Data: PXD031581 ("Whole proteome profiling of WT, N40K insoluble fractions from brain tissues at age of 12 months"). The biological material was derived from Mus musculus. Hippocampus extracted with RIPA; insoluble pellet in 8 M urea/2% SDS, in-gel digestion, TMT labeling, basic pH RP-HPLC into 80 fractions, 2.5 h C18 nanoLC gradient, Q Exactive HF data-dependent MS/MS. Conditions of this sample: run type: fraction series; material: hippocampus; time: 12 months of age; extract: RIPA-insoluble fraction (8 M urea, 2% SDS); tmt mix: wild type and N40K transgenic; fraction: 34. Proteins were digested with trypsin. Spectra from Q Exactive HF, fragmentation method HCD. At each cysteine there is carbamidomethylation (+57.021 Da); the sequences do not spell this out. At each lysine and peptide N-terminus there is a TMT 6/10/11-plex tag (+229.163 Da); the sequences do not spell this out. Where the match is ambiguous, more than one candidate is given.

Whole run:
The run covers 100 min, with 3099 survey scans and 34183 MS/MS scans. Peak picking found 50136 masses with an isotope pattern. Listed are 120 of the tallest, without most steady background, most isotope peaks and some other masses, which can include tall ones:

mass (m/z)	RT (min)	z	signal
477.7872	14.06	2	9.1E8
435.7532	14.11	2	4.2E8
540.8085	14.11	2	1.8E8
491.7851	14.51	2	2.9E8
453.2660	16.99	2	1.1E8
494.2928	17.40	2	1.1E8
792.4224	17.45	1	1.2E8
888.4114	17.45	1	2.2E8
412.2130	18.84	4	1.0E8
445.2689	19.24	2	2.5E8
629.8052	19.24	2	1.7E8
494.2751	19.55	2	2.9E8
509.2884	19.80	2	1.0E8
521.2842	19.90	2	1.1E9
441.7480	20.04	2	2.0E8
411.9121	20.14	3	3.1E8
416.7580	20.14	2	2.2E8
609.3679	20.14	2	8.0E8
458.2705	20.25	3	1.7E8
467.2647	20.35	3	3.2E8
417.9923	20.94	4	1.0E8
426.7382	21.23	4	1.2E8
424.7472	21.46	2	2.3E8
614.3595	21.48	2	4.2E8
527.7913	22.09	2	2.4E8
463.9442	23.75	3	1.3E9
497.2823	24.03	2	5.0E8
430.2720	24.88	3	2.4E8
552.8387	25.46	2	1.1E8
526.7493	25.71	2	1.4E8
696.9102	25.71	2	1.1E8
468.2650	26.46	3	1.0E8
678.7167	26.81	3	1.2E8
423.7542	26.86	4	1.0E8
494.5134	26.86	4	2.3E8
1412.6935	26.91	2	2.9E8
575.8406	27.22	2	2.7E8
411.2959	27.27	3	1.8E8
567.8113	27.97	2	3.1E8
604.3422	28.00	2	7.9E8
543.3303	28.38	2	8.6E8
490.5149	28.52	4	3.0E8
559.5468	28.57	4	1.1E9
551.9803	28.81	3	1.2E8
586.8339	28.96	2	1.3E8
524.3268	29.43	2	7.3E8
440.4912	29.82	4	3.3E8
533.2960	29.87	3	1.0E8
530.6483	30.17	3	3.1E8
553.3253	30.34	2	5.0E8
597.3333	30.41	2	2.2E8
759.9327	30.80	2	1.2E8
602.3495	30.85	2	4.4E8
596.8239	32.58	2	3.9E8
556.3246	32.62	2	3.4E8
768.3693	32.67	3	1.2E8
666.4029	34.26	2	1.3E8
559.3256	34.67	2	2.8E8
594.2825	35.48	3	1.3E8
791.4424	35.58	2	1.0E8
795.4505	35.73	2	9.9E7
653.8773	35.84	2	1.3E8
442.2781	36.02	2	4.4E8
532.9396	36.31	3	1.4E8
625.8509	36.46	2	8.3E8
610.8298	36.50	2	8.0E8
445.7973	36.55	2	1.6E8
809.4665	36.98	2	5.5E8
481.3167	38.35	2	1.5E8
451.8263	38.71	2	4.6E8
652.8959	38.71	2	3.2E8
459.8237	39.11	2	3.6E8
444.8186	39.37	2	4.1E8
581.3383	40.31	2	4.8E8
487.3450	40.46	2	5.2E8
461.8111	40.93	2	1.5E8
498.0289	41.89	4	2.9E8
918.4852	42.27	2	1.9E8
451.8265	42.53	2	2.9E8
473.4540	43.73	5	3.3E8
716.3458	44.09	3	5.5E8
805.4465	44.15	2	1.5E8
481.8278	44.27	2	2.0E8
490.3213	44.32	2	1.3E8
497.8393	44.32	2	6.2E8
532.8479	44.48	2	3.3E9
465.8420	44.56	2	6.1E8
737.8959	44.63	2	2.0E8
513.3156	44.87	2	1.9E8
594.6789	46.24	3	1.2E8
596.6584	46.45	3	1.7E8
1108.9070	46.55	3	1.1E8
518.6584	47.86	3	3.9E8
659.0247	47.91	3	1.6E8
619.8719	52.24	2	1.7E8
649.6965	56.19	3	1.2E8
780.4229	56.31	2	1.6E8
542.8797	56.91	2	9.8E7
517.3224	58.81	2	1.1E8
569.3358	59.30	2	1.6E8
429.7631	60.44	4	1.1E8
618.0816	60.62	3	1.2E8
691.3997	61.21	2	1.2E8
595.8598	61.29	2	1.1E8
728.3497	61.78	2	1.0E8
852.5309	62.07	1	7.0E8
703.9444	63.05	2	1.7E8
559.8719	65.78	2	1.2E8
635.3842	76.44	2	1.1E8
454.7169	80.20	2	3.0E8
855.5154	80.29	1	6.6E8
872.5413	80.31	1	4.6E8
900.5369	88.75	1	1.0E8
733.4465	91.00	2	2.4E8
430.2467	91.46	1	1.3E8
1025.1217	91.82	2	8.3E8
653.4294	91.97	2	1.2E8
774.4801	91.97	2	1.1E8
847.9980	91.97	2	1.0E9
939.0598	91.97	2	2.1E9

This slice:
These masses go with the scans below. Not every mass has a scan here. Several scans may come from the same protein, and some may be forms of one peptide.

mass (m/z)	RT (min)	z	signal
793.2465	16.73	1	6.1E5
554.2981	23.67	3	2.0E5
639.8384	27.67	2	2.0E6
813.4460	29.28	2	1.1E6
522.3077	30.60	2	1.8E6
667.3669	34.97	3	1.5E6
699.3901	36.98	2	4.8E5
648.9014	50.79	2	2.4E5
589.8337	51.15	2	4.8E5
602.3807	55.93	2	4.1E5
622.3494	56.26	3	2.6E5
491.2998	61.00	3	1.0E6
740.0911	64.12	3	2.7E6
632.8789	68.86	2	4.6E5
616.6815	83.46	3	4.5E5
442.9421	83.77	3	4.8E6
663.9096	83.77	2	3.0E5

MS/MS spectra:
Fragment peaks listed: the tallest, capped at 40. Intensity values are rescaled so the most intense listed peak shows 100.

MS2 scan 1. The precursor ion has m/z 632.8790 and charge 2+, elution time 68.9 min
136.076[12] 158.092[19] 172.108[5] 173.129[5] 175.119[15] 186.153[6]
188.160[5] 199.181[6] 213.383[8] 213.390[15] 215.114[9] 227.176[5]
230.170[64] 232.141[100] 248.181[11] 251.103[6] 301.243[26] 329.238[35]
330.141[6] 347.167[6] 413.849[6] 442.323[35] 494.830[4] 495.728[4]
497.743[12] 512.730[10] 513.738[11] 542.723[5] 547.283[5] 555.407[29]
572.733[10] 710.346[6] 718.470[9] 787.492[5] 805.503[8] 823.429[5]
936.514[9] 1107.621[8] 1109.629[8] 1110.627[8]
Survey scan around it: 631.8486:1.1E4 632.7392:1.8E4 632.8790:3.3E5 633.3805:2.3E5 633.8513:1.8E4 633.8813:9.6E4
Suggested sequence: VLLYSLDGR, 0.99
From: WD repeat-containing protein WRAP73 (Wrap73, Q9JM98)
Peaks accounted for:
136.076[12] [imm(Y)] 158.092[19] [y1-NH3] 172.108[5] [?] 173.129[5] [?] 175.119[15] [y1] 186.153[6] [?]
188.160[5] [?] 199.181[6] [LL-CO internal] 213.383[8] [?] 213.390[15] [?] 215.114[9] [y2-NH3] 227.176[5] [LL internal]
230.170[64] [whole tag] 232.141[100] [y2] 248.181[11] [?] 251.103[6] [YS internal] 301.243[26] [a1] 329.238[35] [b1]
330.141[6] [y3-NH3] 347.167[6] [y3] 413.849[6] [?] 442.323[35] [b2] 494.830[4] [?] 495.728[4] [?]
497.743[12] [?] 512.730[10] [?] 513.738[11] [?] 542.723[5] [?] 547.283[5] [y5] 555.407[29] [b3]
572.733[10] [?] 710.346[6] [y6] 718.470[9] [b4] 787.492[5] [b5-H2O] 805.503[8] [b5] 823.429[5] [y7]
936.514[9] [y8] 1107.621[8] [?] 1109.629[8] [?] 1110.627[8] [?]

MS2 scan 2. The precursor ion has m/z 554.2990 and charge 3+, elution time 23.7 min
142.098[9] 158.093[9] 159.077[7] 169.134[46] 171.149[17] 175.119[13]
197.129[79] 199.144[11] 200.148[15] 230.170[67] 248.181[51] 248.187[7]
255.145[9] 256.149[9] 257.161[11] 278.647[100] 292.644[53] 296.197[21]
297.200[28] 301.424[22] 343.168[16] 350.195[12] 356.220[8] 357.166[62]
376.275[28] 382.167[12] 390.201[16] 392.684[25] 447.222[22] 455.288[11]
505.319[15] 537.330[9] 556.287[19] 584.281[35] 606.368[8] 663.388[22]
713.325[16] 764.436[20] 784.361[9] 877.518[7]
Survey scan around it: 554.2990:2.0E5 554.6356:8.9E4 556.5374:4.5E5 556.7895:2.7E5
Suggested sequence: CGHEALTGTEK, 0.99
From: Myelin proteolipid protein (Plp1, P60202)
Peaks accounted for:
142.098[9] [?] 158.093[9] [?] 159.077[7] [?] 169.134[46] [?] 171.149[17] [?] 175.119[13] [?]
197.129[79] [?] 199.144[11] [?] 200.148[15] [?] 230.170[67] [whole tag] 248.181[51] [?] 248.187[7] [?]
255.145[9] [?] 256.149[9] [?] 257.161[11] [?] 278.647[100] [?] 292.644[53] [b3(2+)] 296.197[21] [?]
297.200[28] [?] 301.424[22] [?] 343.168[16] [?] 350.195[12] [?] 356.220[8] [?] 357.166[62] [b4(2+)]
376.275[28] [y1] 382.167[12] [?] 390.201[16] [b1] 392.684[25] [b5(2+)] 447.222[22] [b2] 455.288[11] [?]
505.319[15] [y2] 537.330[9] [?] 556.287[19] [a3] 584.281[35] [b3] 606.368[8] [y3] 663.388[22] [y4]
713.325[16] [b4] 764.436[20] [y5] 784.361[9] [b5] 877.518[7] [y6]

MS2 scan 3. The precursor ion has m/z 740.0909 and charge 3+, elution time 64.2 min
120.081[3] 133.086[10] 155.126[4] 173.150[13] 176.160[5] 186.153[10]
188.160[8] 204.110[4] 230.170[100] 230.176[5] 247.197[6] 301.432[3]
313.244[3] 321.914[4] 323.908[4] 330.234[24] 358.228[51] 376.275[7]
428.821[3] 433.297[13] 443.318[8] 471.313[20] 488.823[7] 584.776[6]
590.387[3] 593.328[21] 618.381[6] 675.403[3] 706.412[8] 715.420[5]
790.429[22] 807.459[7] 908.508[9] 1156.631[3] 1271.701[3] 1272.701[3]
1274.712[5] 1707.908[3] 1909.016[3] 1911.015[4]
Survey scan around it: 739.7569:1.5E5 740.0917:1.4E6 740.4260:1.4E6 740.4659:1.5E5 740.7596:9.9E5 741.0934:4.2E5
Suggested sequence: QIFGDYKTTICGK, 0.99
From: Myelin proteolipid protein (Plp1, P60202)
Peaks accounted for:
120.081[3] [imm(F)] 133.086[10] [?] 155.126[4] [?] 173.150[13] [?] 176.160[5] [?] 186.153[10] [?]
188.160[8] [?] 204.110[4] [?] 230.170[100] [whole tag] 230.176[5] [?] 247.197[6] [?] 301.432[3] [?]
313.244[3] [?] 321.914[4] [?] 323.908[4] [?] 330.234[24] [a1] 358.228[51] [b1] 376.275[7] [y1]
428.821[3] [?] 433.297[13] [y2] 443.318[8] [a2] 471.313[20] [b2] 488.823[7] [?] 584.776[6] [?]
590.387[3] [a3] 593.328[21] [y3] 618.381[6] [b3] 675.403[3] [b4] 706.412[8] [y4] 715.420[5] [?]
790.429[22] [b5] 807.459[7] [y5] 908.508[9] [y6] 1156.631[3] [?] 1271.701[3] [?] 1272.701[3] [?]
1274.712[5] [?] 1707.908[3] [?] 1909.016[3] [?] 1911.015[4] [?]

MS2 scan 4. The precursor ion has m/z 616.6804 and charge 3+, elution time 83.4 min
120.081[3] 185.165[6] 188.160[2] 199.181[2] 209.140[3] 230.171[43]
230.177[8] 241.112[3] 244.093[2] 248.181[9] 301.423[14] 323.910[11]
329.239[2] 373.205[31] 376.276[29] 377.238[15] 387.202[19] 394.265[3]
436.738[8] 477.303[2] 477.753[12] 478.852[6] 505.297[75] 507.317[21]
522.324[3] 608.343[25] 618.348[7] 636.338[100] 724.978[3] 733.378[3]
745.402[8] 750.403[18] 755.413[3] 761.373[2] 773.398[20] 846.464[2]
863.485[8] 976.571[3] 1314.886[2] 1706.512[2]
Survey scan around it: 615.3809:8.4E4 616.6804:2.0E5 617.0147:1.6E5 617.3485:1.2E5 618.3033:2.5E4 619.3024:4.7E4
Suggested sequence: FQMHVLLNEMK, 0.99
From: AMP deaminase 2 (Ampd2, Q9DBT5)
Peaks accounted for:
120.081[3] [imm(F)] 185.165[6] [?] 188.160[2] [?] 199.181[2] [?] 209.140[3] [?] 230.171[43] [whole tag]
230.177[8] [?] 241.112[3] [?] 244.093[2] [NE internal] 248.181[9] [?] 301.423[14] [?] 323.910[11] [?]
329.239[2] [?] 373.205[31] [?] 376.276[29] [y1] 377.238[15] [b1] 387.202[19] [b4(2+)] 394.265[3] [?]
436.738[8] [b5(2+)] 477.303[2] [a2] 477.753[12] [?] 478.852[6] [?] 505.297[75] [b2] 507.317[21] [y2]
522.324[3] [?] 608.343[25] [a3] 618.348[7] [y3-H2O] 636.338[100] [b3] 724.978[3] [?] 733.378[3] [y4-NH3]
745.402[8] [a4] 750.403[18] [y4] 755.413[3] [?] 761.373[2] [?] 773.398[20] [b4] 846.464[2] [y5-NH3]
863.485[8] [y5] 976.571[3] [y6] 1314.886[2] [?] 1706.512[2] [?]

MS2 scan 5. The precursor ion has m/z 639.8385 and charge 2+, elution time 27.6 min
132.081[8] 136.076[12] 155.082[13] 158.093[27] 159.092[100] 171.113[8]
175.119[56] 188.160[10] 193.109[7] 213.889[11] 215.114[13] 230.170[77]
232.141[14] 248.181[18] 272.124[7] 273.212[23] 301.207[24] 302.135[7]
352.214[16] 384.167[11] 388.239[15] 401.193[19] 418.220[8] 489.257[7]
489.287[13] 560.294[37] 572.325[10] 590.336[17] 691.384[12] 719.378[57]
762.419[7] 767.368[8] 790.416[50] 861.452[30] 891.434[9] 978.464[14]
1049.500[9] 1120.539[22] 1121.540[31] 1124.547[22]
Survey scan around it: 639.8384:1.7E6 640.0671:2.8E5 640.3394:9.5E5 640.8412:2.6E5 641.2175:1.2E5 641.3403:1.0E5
Suggested sequence: ASTTEAAWGR, 0.99
From: Proton myo-inositol cotransporter (Slc2a13, Q3UHK1)
Peaks accounted for:
132.081[8] [?] 136.076[12] [?] 155.082[13] [?] 158.093[27] [y1-NH3] 159.092[100] [imm(W)] 171.113[8] [?]
175.119[56] [y1] 188.160[10] [?] 193.109[7] [?] 213.889[11] [?] 215.114[13] [y2-NH3] 230.170[77] [whole tag]
232.141[14] [y2] 248.181[18] [?] 272.124[7] [EAA internal] 273.212[23] [a1] 301.207[24] [b1] 302.135[7] [TEA internal]
352.214[16] [?] 384.167[11] [?] 388.239[15] [b2] 401.193[19] [y3-NH3] 418.220[8] [y3] 489.257[7] [y4]
489.287[13] [b3] 560.294[37] [y5] 572.325[10] [b4-H2O] 590.336[17] [b4] 691.384[12] [a5] 719.378[57] [b5]
762.419[7] [a6] 767.368[8] [?] 790.416[50] [b6] 861.452[30] [b7] 891.434[9] [y8] 978.464[14] [y9]
1049.500[9] [?] 1120.539[22] [?] 1121.540[31] [?] 1124.547[22] [?]

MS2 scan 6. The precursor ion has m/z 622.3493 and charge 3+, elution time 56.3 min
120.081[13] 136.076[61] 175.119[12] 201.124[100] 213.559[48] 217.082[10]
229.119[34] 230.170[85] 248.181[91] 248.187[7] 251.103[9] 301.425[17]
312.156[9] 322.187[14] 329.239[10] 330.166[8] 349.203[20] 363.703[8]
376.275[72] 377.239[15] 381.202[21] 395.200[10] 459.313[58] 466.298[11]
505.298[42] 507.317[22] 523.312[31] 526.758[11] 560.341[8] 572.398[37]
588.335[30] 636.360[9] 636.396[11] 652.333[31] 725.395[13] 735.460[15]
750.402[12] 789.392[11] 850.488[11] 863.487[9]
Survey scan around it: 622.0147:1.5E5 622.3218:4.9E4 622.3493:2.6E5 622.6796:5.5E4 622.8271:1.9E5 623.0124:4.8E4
Suggested sequence: FQM[Oxidation]HVLLNEMK at M+1, 0.99
From: AMP deaminase 2 (Ampd2, Q9DBT5)
Peaks accounted for:
120.081[13] [imm(F)] 136.076[61] [?] 175.119[12] [?] 201.124[100] [?] 213.559[48] [?] 217.082[10] [?]
229.119[34] [?] 230.170[85] [whole tag] 248.181[91] [?] 248.187[7] [?] 251.103[9] [?] 301.425[17] [?]
312.156[9] [?] 322.187[14] [?] 329.239[10] [?] 330.166[8] [?] 349.203[20] [?] 363.703[8] [?]
376.275[72] [y1] 377.239[15] [b1] 381.202[21] [?] 395.200[10] [b4(2+)] 459.313[58] [?] 466.298[11] [?]
505.298[42] [b2] 507.317[22] [y2] 523.312[31] [?] 526.758[11] [?] 560.341[8] [?] 572.398[37] [?]
588.335[30] [b3-CH4SO] 636.360[9] [y3] 636.396[11] [?] 652.333[31] [b3] 725.395[13] [b4-CH4SO] 735.460[15] [?]
750.402[12] [y4] 789.392[11] [b4] 850.488[11] [?] 863.487[9] [y5]

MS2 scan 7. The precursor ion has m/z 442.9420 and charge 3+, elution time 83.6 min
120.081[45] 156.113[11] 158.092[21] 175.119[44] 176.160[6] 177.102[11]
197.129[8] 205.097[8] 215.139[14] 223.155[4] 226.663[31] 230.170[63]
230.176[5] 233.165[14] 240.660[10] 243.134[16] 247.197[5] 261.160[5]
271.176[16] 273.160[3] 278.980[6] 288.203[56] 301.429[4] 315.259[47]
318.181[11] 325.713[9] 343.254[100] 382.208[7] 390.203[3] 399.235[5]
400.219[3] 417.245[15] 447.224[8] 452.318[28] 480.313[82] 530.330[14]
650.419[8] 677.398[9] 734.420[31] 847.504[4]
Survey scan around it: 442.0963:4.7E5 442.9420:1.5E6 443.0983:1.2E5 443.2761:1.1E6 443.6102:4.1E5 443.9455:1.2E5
Suggested sequence: LHLGFIEIR, 0.99
From: Putative RNA-binding protein Luc7-like 2 (Luc7l2, Q7TNC4)
Peaks accounted for:
120.081[45] [imm(F)] 156.113[11] [?] 158.092[21] [y1-NH3] 175.119[44] [y1] 176.160[6] [?] 177.102[11] [GF-CO internal]
197.129[8] [?] 205.097[8] [GF internal] 215.139[14] [IE-CO internal] 223.155[4] [?] 226.663[31] [?] 230.170[63] [whole tag]
230.176[5] [?] 233.165[14] [FI-CO internal] 240.660[10] [b2(2+)] 243.134[16] [IE internal] 247.197[5] [?] 261.160[5] [FI internal]
271.176[16] [y2-NH3] 273.160[3] [?] 278.980[6] [?] 288.203[56] [y2] 301.429[4] [?] 315.259[47] [a1]
318.181[11] [LGF internal] 325.713[9] [b4(2+)] 343.254[100] [b1] 382.208[7] [?] 390.203[3] [FIE internal] 399.235[5] [y3-H2O]
400.219[3] [y3-NH3] 417.245[15] [y3] 447.224[8] [GFIE internal] 452.318[28] [a2] 480.313[82] [b2] 530.330[14] [y4]
650.419[8] [b4] 677.398[9] [y5] 734.420[31] [y6] 847.504[4] [y7]

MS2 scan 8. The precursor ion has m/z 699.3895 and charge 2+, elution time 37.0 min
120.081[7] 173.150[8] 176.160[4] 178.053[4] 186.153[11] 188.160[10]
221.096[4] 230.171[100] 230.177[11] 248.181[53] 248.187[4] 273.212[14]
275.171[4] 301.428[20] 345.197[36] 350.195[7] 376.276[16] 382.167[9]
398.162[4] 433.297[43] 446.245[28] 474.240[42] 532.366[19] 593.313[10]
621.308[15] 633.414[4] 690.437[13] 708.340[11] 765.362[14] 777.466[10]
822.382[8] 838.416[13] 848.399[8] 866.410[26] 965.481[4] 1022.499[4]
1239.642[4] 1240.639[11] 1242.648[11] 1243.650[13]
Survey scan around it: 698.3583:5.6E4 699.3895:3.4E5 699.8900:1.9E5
Suggested sequence: DEFSGTVGK, 0.99
From: Stonin-2 (Ston2, Q8BZ60)
Peaks accounted for:
120.081[7] [imm(F)] 173.150[8] [?] 176.160[4] [?] 178.053[4] [?] 186.153[11] [?] 188.160[10] [?]
221.096[4] [?] 230.171[100] [whole tag] 230.177[11] [?] 248.181[53] [?] 248.187[4] [?] 273.212[14] [?]
275.171[4] [?] 301.428[20] [?] 345.197[36] [b1] 350.195[7] [?] 376.276[16] [y1] 382.167[9] [?]
398.162[4] [?] 433.297[43] [y2] 446.245[28] [a2] 474.240[42] [b2] 532.366[19] [y3] 593.313[10] [a3]
621.308[15] [b3] 633.414[4] [y4] 690.437[13] [y5] 708.340[11] [b4] 765.362[14] [b5] 777.466[10] [y6]
822.382[8] [?] 838.416[13] [a6] 848.399[8] [b6-H2O] 866.410[26] [b6] 965.481[4] [b7] 1022.499[4] [b8]
1239.642[4] [?] 1240.639[11] [?] 1242.648[11] [?] 1243.650[13] [?]

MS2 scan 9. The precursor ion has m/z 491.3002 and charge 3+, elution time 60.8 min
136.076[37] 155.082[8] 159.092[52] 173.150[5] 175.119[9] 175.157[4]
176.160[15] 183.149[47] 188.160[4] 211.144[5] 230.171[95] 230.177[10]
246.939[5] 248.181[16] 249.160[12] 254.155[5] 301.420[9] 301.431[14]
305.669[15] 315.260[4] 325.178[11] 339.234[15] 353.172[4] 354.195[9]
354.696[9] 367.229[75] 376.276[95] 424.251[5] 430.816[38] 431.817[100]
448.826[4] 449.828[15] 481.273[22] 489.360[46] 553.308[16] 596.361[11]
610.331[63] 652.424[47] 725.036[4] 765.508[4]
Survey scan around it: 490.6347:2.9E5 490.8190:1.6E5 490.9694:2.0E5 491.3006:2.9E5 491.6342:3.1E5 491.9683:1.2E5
Suggested sequence: HWGPIYIK, 0.99
From: Stonin-2 (Ston2, Q8BZ60)
Peaks accounted for:
136.076[37] [imm(Y)] 155.082[8] [GP internal] 159.092[52] [imm(W)] 173.150[5] [?] 175.119[9] [?] 175.157[4] [?]
176.160[15] [?] 183.149[47] [PI-CO internal] 188.160[4] [?] 211.144[5] [PI internal] 230.171[95] [whole tag] 230.177[10] [?]
246.939[5] [?] 248.181[16] [?] 249.160[12] [?] 254.155[5] [?] 301.420[9] [?] 301.431[14] [?]
305.669[15] [b3(2+)] 315.260[4] [?] 325.178[11] [?] 339.234[15] [a1] 353.172[4] [?] 354.195[9] [b4(2+)]
354.696[9] [?] 367.229[75] [b1] 376.276[95] [y1] 424.251[5] [?] 430.816[38] [?] 431.817[100] [?]
448.826[4] [?] 449.828[15] [?] 481.273[22] [?] 489.360[46] [y2] 553.308[16] [b2] 596.361[11] [?]
610.331[63] [b3] 652.424[47] [y3] 725.036[4] [?] 765.508[4] [y4]

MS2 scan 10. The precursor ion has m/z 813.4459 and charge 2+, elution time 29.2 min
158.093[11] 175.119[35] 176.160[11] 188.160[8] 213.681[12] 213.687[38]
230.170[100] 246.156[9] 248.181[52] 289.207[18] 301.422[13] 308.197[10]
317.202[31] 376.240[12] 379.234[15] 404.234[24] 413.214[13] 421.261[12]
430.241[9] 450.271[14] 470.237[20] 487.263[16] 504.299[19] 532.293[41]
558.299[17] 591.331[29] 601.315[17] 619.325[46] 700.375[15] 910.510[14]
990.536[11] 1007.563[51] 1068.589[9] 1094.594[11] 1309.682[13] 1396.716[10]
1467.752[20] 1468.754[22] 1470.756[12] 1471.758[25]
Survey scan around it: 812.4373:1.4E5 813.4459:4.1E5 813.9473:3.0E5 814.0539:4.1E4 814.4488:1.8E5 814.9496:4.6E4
Suggested sequence: SSQSPPLAAAGPSAR, 0.99
From: E3 ubiquitin-protein ligase TTC3 (Ttc3, O88196)
Peaks accounted for:
158.093[11] [y1-NH3] 175.119[35] [y1] 176.160[11] [?] 188.160[8] [?] 213.681[12] [?] 213.687[38] [?]
230.170[100] [whole tag] 246.156[9] [y2] 248.181[52] [?] 289.207[18] [a1] 301.422[13] [?] 308.197[10] [PPL internal]
317.202[31] [b1] 376.240[12] [a2] 379.234[15] [PPLA internal] 404.234[24] [b2] 413.214[13] [y4-NH3] 421.261[12] [?]
430.241[9] [y4] 450.271[14] [PPLAA internal] 470.237[20] [y5-NH3] 487.263[16] [y5] 504.299[19] [a3] 532.293[41] [b3]
558.299[17] [y6] 591.331[29] [a4] 601.315[17] [b4-H2O] 619.325[46] [b4] 700.375[15] [y8] 910.510[14] [y10]
990.536[11] [y11-NH3] 1007.563[51] [y11] 1068.589[9] [b9] 1094.594[11] [y12] 1309.682[13] [y14] 1396.716[10] [?]
1467.752[20] [?] 1468.754[22] [?] 1470.756[12] [?] 1471.758[25] [?]

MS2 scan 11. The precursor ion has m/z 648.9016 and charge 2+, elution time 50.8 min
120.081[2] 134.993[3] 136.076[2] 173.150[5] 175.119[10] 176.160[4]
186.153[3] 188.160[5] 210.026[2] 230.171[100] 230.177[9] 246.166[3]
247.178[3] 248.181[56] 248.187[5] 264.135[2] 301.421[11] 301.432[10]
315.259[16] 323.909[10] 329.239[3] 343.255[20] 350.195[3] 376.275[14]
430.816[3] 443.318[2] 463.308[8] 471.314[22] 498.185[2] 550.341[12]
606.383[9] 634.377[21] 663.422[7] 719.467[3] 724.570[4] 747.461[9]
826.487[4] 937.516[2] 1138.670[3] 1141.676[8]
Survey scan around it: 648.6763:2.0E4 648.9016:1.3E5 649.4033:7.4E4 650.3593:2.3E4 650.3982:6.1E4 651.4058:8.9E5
Suggested sequence: LQYLSSK, 0.99
From: AMP deaminase 2 (Ampd2, Q9DBT5)
Peaks accounted for:
120.081[2] [?] 134.993[3] [?] 136.076[2] [imm(Y)] 173.150[5] [?] 175.119[10] [?] 176.160[4] [?]
186.153[3] [?] 188.160[5] [?] 210.026[2] [?] 230.171[100] [whole tag] 230.177[9] [?] 246.166[3] [?]
247.178[3] [?] 248.181[56] [?] 248.187[5] [?] 264.135[2] [?] 301.421[11] [?] 301.432[10] [?]
315.259[16] [a1] 323.909[10] [?] 329.239[3] [?] 343.255[20] [b1] 350.195[3] [?] 376.275[14] [y1]
430.816[3] [?] 443.318[2] [a2] 463.308[8] [y2] 471.314[22] [b2] 498.185[2] [?] 550.341[12] [y3]
606.383[9] [a3] 634.377[21] [b3] 663.422[7] [y4] 719.467[3] [a4] 724.570[4] [?] 747.461[9] [b4]
826.487[4] [y5] 937.516[2] [y6-NH3] 1138.670[3] [?] 1141.676[8] [?]

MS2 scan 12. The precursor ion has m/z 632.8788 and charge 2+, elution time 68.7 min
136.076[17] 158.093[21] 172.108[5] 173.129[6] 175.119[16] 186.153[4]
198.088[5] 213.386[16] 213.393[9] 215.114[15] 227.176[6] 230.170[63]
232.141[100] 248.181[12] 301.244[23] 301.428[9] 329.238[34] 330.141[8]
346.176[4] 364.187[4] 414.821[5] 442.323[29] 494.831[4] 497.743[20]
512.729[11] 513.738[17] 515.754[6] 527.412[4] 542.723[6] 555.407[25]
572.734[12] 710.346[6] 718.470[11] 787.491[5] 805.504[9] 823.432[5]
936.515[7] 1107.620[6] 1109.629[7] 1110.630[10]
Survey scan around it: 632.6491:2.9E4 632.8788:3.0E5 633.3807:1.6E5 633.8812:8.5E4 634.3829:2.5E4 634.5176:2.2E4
The same precursor as scan 1 and at about the same time. Shared peaks include that scan's b3, b4, b5, y1, y2, y6, y7 and y8.
Suggested sequence: VLLYSLDGR, 0.99
From: WD repeat-containing protein WRAP73 (Wrap73, Q9JM98)
Peaks accounted for:
136.076[17] [imm(Y)] 158.093[21] [y1-NH3] 172.108[5] [?] 173.129[6] [?] 175.119[16] [y1] 186.153[4] [?]
198.088[5] [?] 213.386[16] [?] 213.393[9] [?] 215.114[15] [y2-NH3] 227.176[6] [LL internal] 230.170[63] [whole tag]
232.141[100] [y2] 248.181[12] [?] 301.244[23] [a1] 301.428[9] [?] 329.238[34] [b1] 330.141[8] [y3-NH3]
346.176[4] [LYS-H2O internal] 364.187[4] [LYS internal] 414.821[5] [?] 442.323[29] [b2] 494.831[4] [?] 497.743[20] [?]
512.729[11] [?] 513.738[17] [?] 515.754[6] [?] 527.412[4] [a3] 542.723[6] [?] 555.407[25] [b3]
572.734[12] [?] 710.346[6] [y6] 718.470[11] [b4] 787.491[5] [b5-H2O] 805.504[9] [b5] 823.432[5] [y7]
936.515[7] [y8] 1107.620[6] [?] 1109.629[7] [?] 1110.630[10] [?]

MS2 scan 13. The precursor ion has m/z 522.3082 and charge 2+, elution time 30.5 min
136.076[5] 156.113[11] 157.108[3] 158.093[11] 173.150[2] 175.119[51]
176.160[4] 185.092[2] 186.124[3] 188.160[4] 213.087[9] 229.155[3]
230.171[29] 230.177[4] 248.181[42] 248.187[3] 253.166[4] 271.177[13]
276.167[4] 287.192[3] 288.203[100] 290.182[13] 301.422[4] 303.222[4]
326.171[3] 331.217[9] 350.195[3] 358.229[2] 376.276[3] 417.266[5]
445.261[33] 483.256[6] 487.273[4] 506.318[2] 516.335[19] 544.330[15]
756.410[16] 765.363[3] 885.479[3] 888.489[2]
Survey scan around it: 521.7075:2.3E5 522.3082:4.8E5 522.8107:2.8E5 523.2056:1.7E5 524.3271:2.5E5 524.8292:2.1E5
Suggested sequence: TNVPDIR, 0.98
From: AMP deaminase 2 (Ampd2, Q9DBT5)
Peaks accounted for:
136.076[5] [?] 156.113[11] [?] 157.108[3] [y1-H2O] 158.093[11] [y1-NH3] 173.150[2] [?] 175.119[51] [y1]
176.160[4] [?] 185.092[2] [PD-CO internal] 186.124[3] [?] 188.160[4] [?] 213.087[9] [PD internal] 229.155[3] [?]
230.171[29] [whole tag] 230.177[4] [?] 248.181[42] [?] 248.187[3] [?] 253.166[4] [?] 271.177[13] [y2-NH3]
276.167[4] [?] 287.192[3] [?] 288.203[100] [y2] 290.182[13] [?] 301.422[4] [?] 303.222[4] [a1]
326.171[3] [PDI internal] 331.217[9] [b1] 350.195[3] [?] 358.229[2] [?] 376.276[3] [?] 417.266[5] [a2]
445.261[33] [b2] 483.256[6] [y4-NH3] 487.273[4] [?] 506.318[2] [?] 516.335[19] [a3] 544.330[15] [b3]
756.410[16] [b5] 765.363[3] [?] 885.479[3] [?] 888.489[2] [?]

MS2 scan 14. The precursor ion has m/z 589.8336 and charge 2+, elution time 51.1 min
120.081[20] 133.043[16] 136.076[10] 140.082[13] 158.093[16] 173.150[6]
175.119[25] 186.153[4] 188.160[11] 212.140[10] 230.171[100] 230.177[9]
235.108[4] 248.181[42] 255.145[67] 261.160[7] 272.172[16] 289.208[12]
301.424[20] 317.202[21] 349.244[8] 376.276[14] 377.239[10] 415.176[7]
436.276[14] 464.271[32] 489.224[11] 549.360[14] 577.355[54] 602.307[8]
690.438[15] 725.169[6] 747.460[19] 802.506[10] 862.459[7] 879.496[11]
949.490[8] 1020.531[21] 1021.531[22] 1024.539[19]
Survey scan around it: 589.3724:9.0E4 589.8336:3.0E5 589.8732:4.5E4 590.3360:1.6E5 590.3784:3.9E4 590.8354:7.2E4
Suggested sequence: SFLLGCPR, 0.99
From: E3 ubiquitin-protein ligase TTC3 (Ttc3, O88196)
Peaks accounted for:
120.081[20] [imm(F)] 133.043[16] [imm(C(cam))] 136.076[10] [?] 140.082[13] [?] 158.093[16] [y1-NH3] 173.150[6] [?]
175.119[25] [y1] 186.153[4] [?] 188.160[11] [?] 212.140[10] [?] 230.171[100] [whole tag] 230.177[9] [?]
235.108[4] [?] 248.181[42] [?] 255.145[67] [y2-NH3] 261.160[7] [FL internal] 272.172[16] [y2] 289.208[12] [a1]
301.424[20] [?] 317.202[21] [b1] 349.244[8] [?] 376.276[14] [?] 377.239[10] [?] 415.176[7] [y3-NH3]
436.276[14] [a2] 464.271[32] [b2] 489.224[11] [y4] 549.360[14] [a3] 577.355[54] [b3] 602.307[8] [y5]
690.438[15] [b4] 725.169[6] [?] 747.460[19] [b5] 802.506[10] [?] 862.459[7] [y7] 879.496[11] [?]
949.490[8] [?] 1020.531[21] [?] 1021.531[22] [?] 1024.539[19] [?]

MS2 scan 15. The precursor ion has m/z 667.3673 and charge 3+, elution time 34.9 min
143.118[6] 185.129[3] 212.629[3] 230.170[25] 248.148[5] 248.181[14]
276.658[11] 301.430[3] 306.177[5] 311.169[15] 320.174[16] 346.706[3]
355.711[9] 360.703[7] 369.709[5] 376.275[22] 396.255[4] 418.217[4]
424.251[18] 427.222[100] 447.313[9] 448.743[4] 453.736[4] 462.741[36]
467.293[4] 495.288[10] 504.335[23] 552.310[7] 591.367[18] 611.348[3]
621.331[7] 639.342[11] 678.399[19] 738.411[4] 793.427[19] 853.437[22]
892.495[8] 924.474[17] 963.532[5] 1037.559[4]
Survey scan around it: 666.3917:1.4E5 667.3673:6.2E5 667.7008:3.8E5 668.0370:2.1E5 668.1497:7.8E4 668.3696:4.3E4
Suggested sequence: GHAGSVDAIAVDSSGAK, 0.99
From: Ribosome biogenesis protein WDR12 (Wdr12, Q9JJA4)
Peaks accounted for:
143.118[6] [?] 185.129[3] [AI internal] 212.629[3] [b2(2+)] 230.170[25] [whole tag] 248.148[5] [b3(2+)] 248.181[14] [?]
276.658[11] [b4(2+)] 301.430[3] [?] 306.177[5] [?] 311.169[15] [b5-H2O(2+)] 320.174[16] [b5(2+)] 346.706[3] [?]
355.711[9] [?] 360.703[7] [b6-H2O(2+)] 369.709[5] [b6(2+)] 376.275[22] [y1] 396.255[4] [a2] 418.217[4] [b7-H2O(2+)]
424.251[18] [b2] 427.222[100] [b7(2+)] 447.313[9] [y2] 448.743[4] [?] 453.736[4] [b8-H2O(2+)] 462.741[36] [b8(2+)]
467.293[4] [a3] 495.288[10] [b3] 504.335[23] [y3] 552.310[7] [b4] 591.367[18] [y4] 611.348[3] [a5]
621.331[7] [b5-H2O] 639.342[11] [b5] 678.399[19] [y5] 738.411[4] [b6] 793.427[19] [y6] 853.437[22] [b7]
892.495[8] [y7] 924.474[17] [b8] 963.532[5] [y8] 1037.559[4] [b9]

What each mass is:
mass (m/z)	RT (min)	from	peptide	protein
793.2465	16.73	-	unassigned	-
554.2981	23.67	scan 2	CGHEALTGTEK	Plp1
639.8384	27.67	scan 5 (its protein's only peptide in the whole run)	ASTTEAAWGR	Slc2a13 (rests on one peptide)
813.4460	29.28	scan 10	SSQSPPLAAAGPSAR	Ttc3
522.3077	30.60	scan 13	TNVPDIR	Ampd2
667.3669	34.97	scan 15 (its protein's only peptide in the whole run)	GHAGSVDAIAVDSSGAK	Wdr12 (rests on one peptide)
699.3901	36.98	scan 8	DEFSGTVGK	Ston2
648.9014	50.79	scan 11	LQYLSSK	Ampd2
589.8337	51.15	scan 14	SFLLGCPR	Ttc3
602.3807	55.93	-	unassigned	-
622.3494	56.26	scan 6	FQM[Oxidation]HVLLNEMK at M+1	Ampd2
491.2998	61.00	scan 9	HWGPIYIK	Ston2
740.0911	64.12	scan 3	QIFGDYKTTICGK	Plp1
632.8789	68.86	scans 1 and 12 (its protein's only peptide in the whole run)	VLLYSLDGR	Wrap73 (rests on one peptide)
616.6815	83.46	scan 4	FQMHVLLNEMK	Ampd2
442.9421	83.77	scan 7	LHLGFIEIR	Luc7l2
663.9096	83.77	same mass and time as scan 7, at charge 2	LHLGFIEIR	Luc7l2

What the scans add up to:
- Scans 2 and 3: 2 peptides of Myelin proteolipid protein (Plp1, P60202). These scans cover residues 35-45 and 99-111 of its 277 residues.
- Scans 4, 6, 11 and 13: 3 peptides of AMP deaminase 2 (Ampd2, Q9DBT5). These scans cover residues 325-342 and 779-785 of its 824 residues.
- Scans 8 and 9: 2 peptides of Stonin-2 (Ston2, Q8BZ60). These scans cover residues 442-449 and 574-582 of its 895 residues.
- Scans 10 and 14: 2 peptides of E3 ubiquitin-protein ligase TTC3 (Ttc3, O88196). These scans cover residues 1153-1160 and 1900-1914 of its 1979 residues.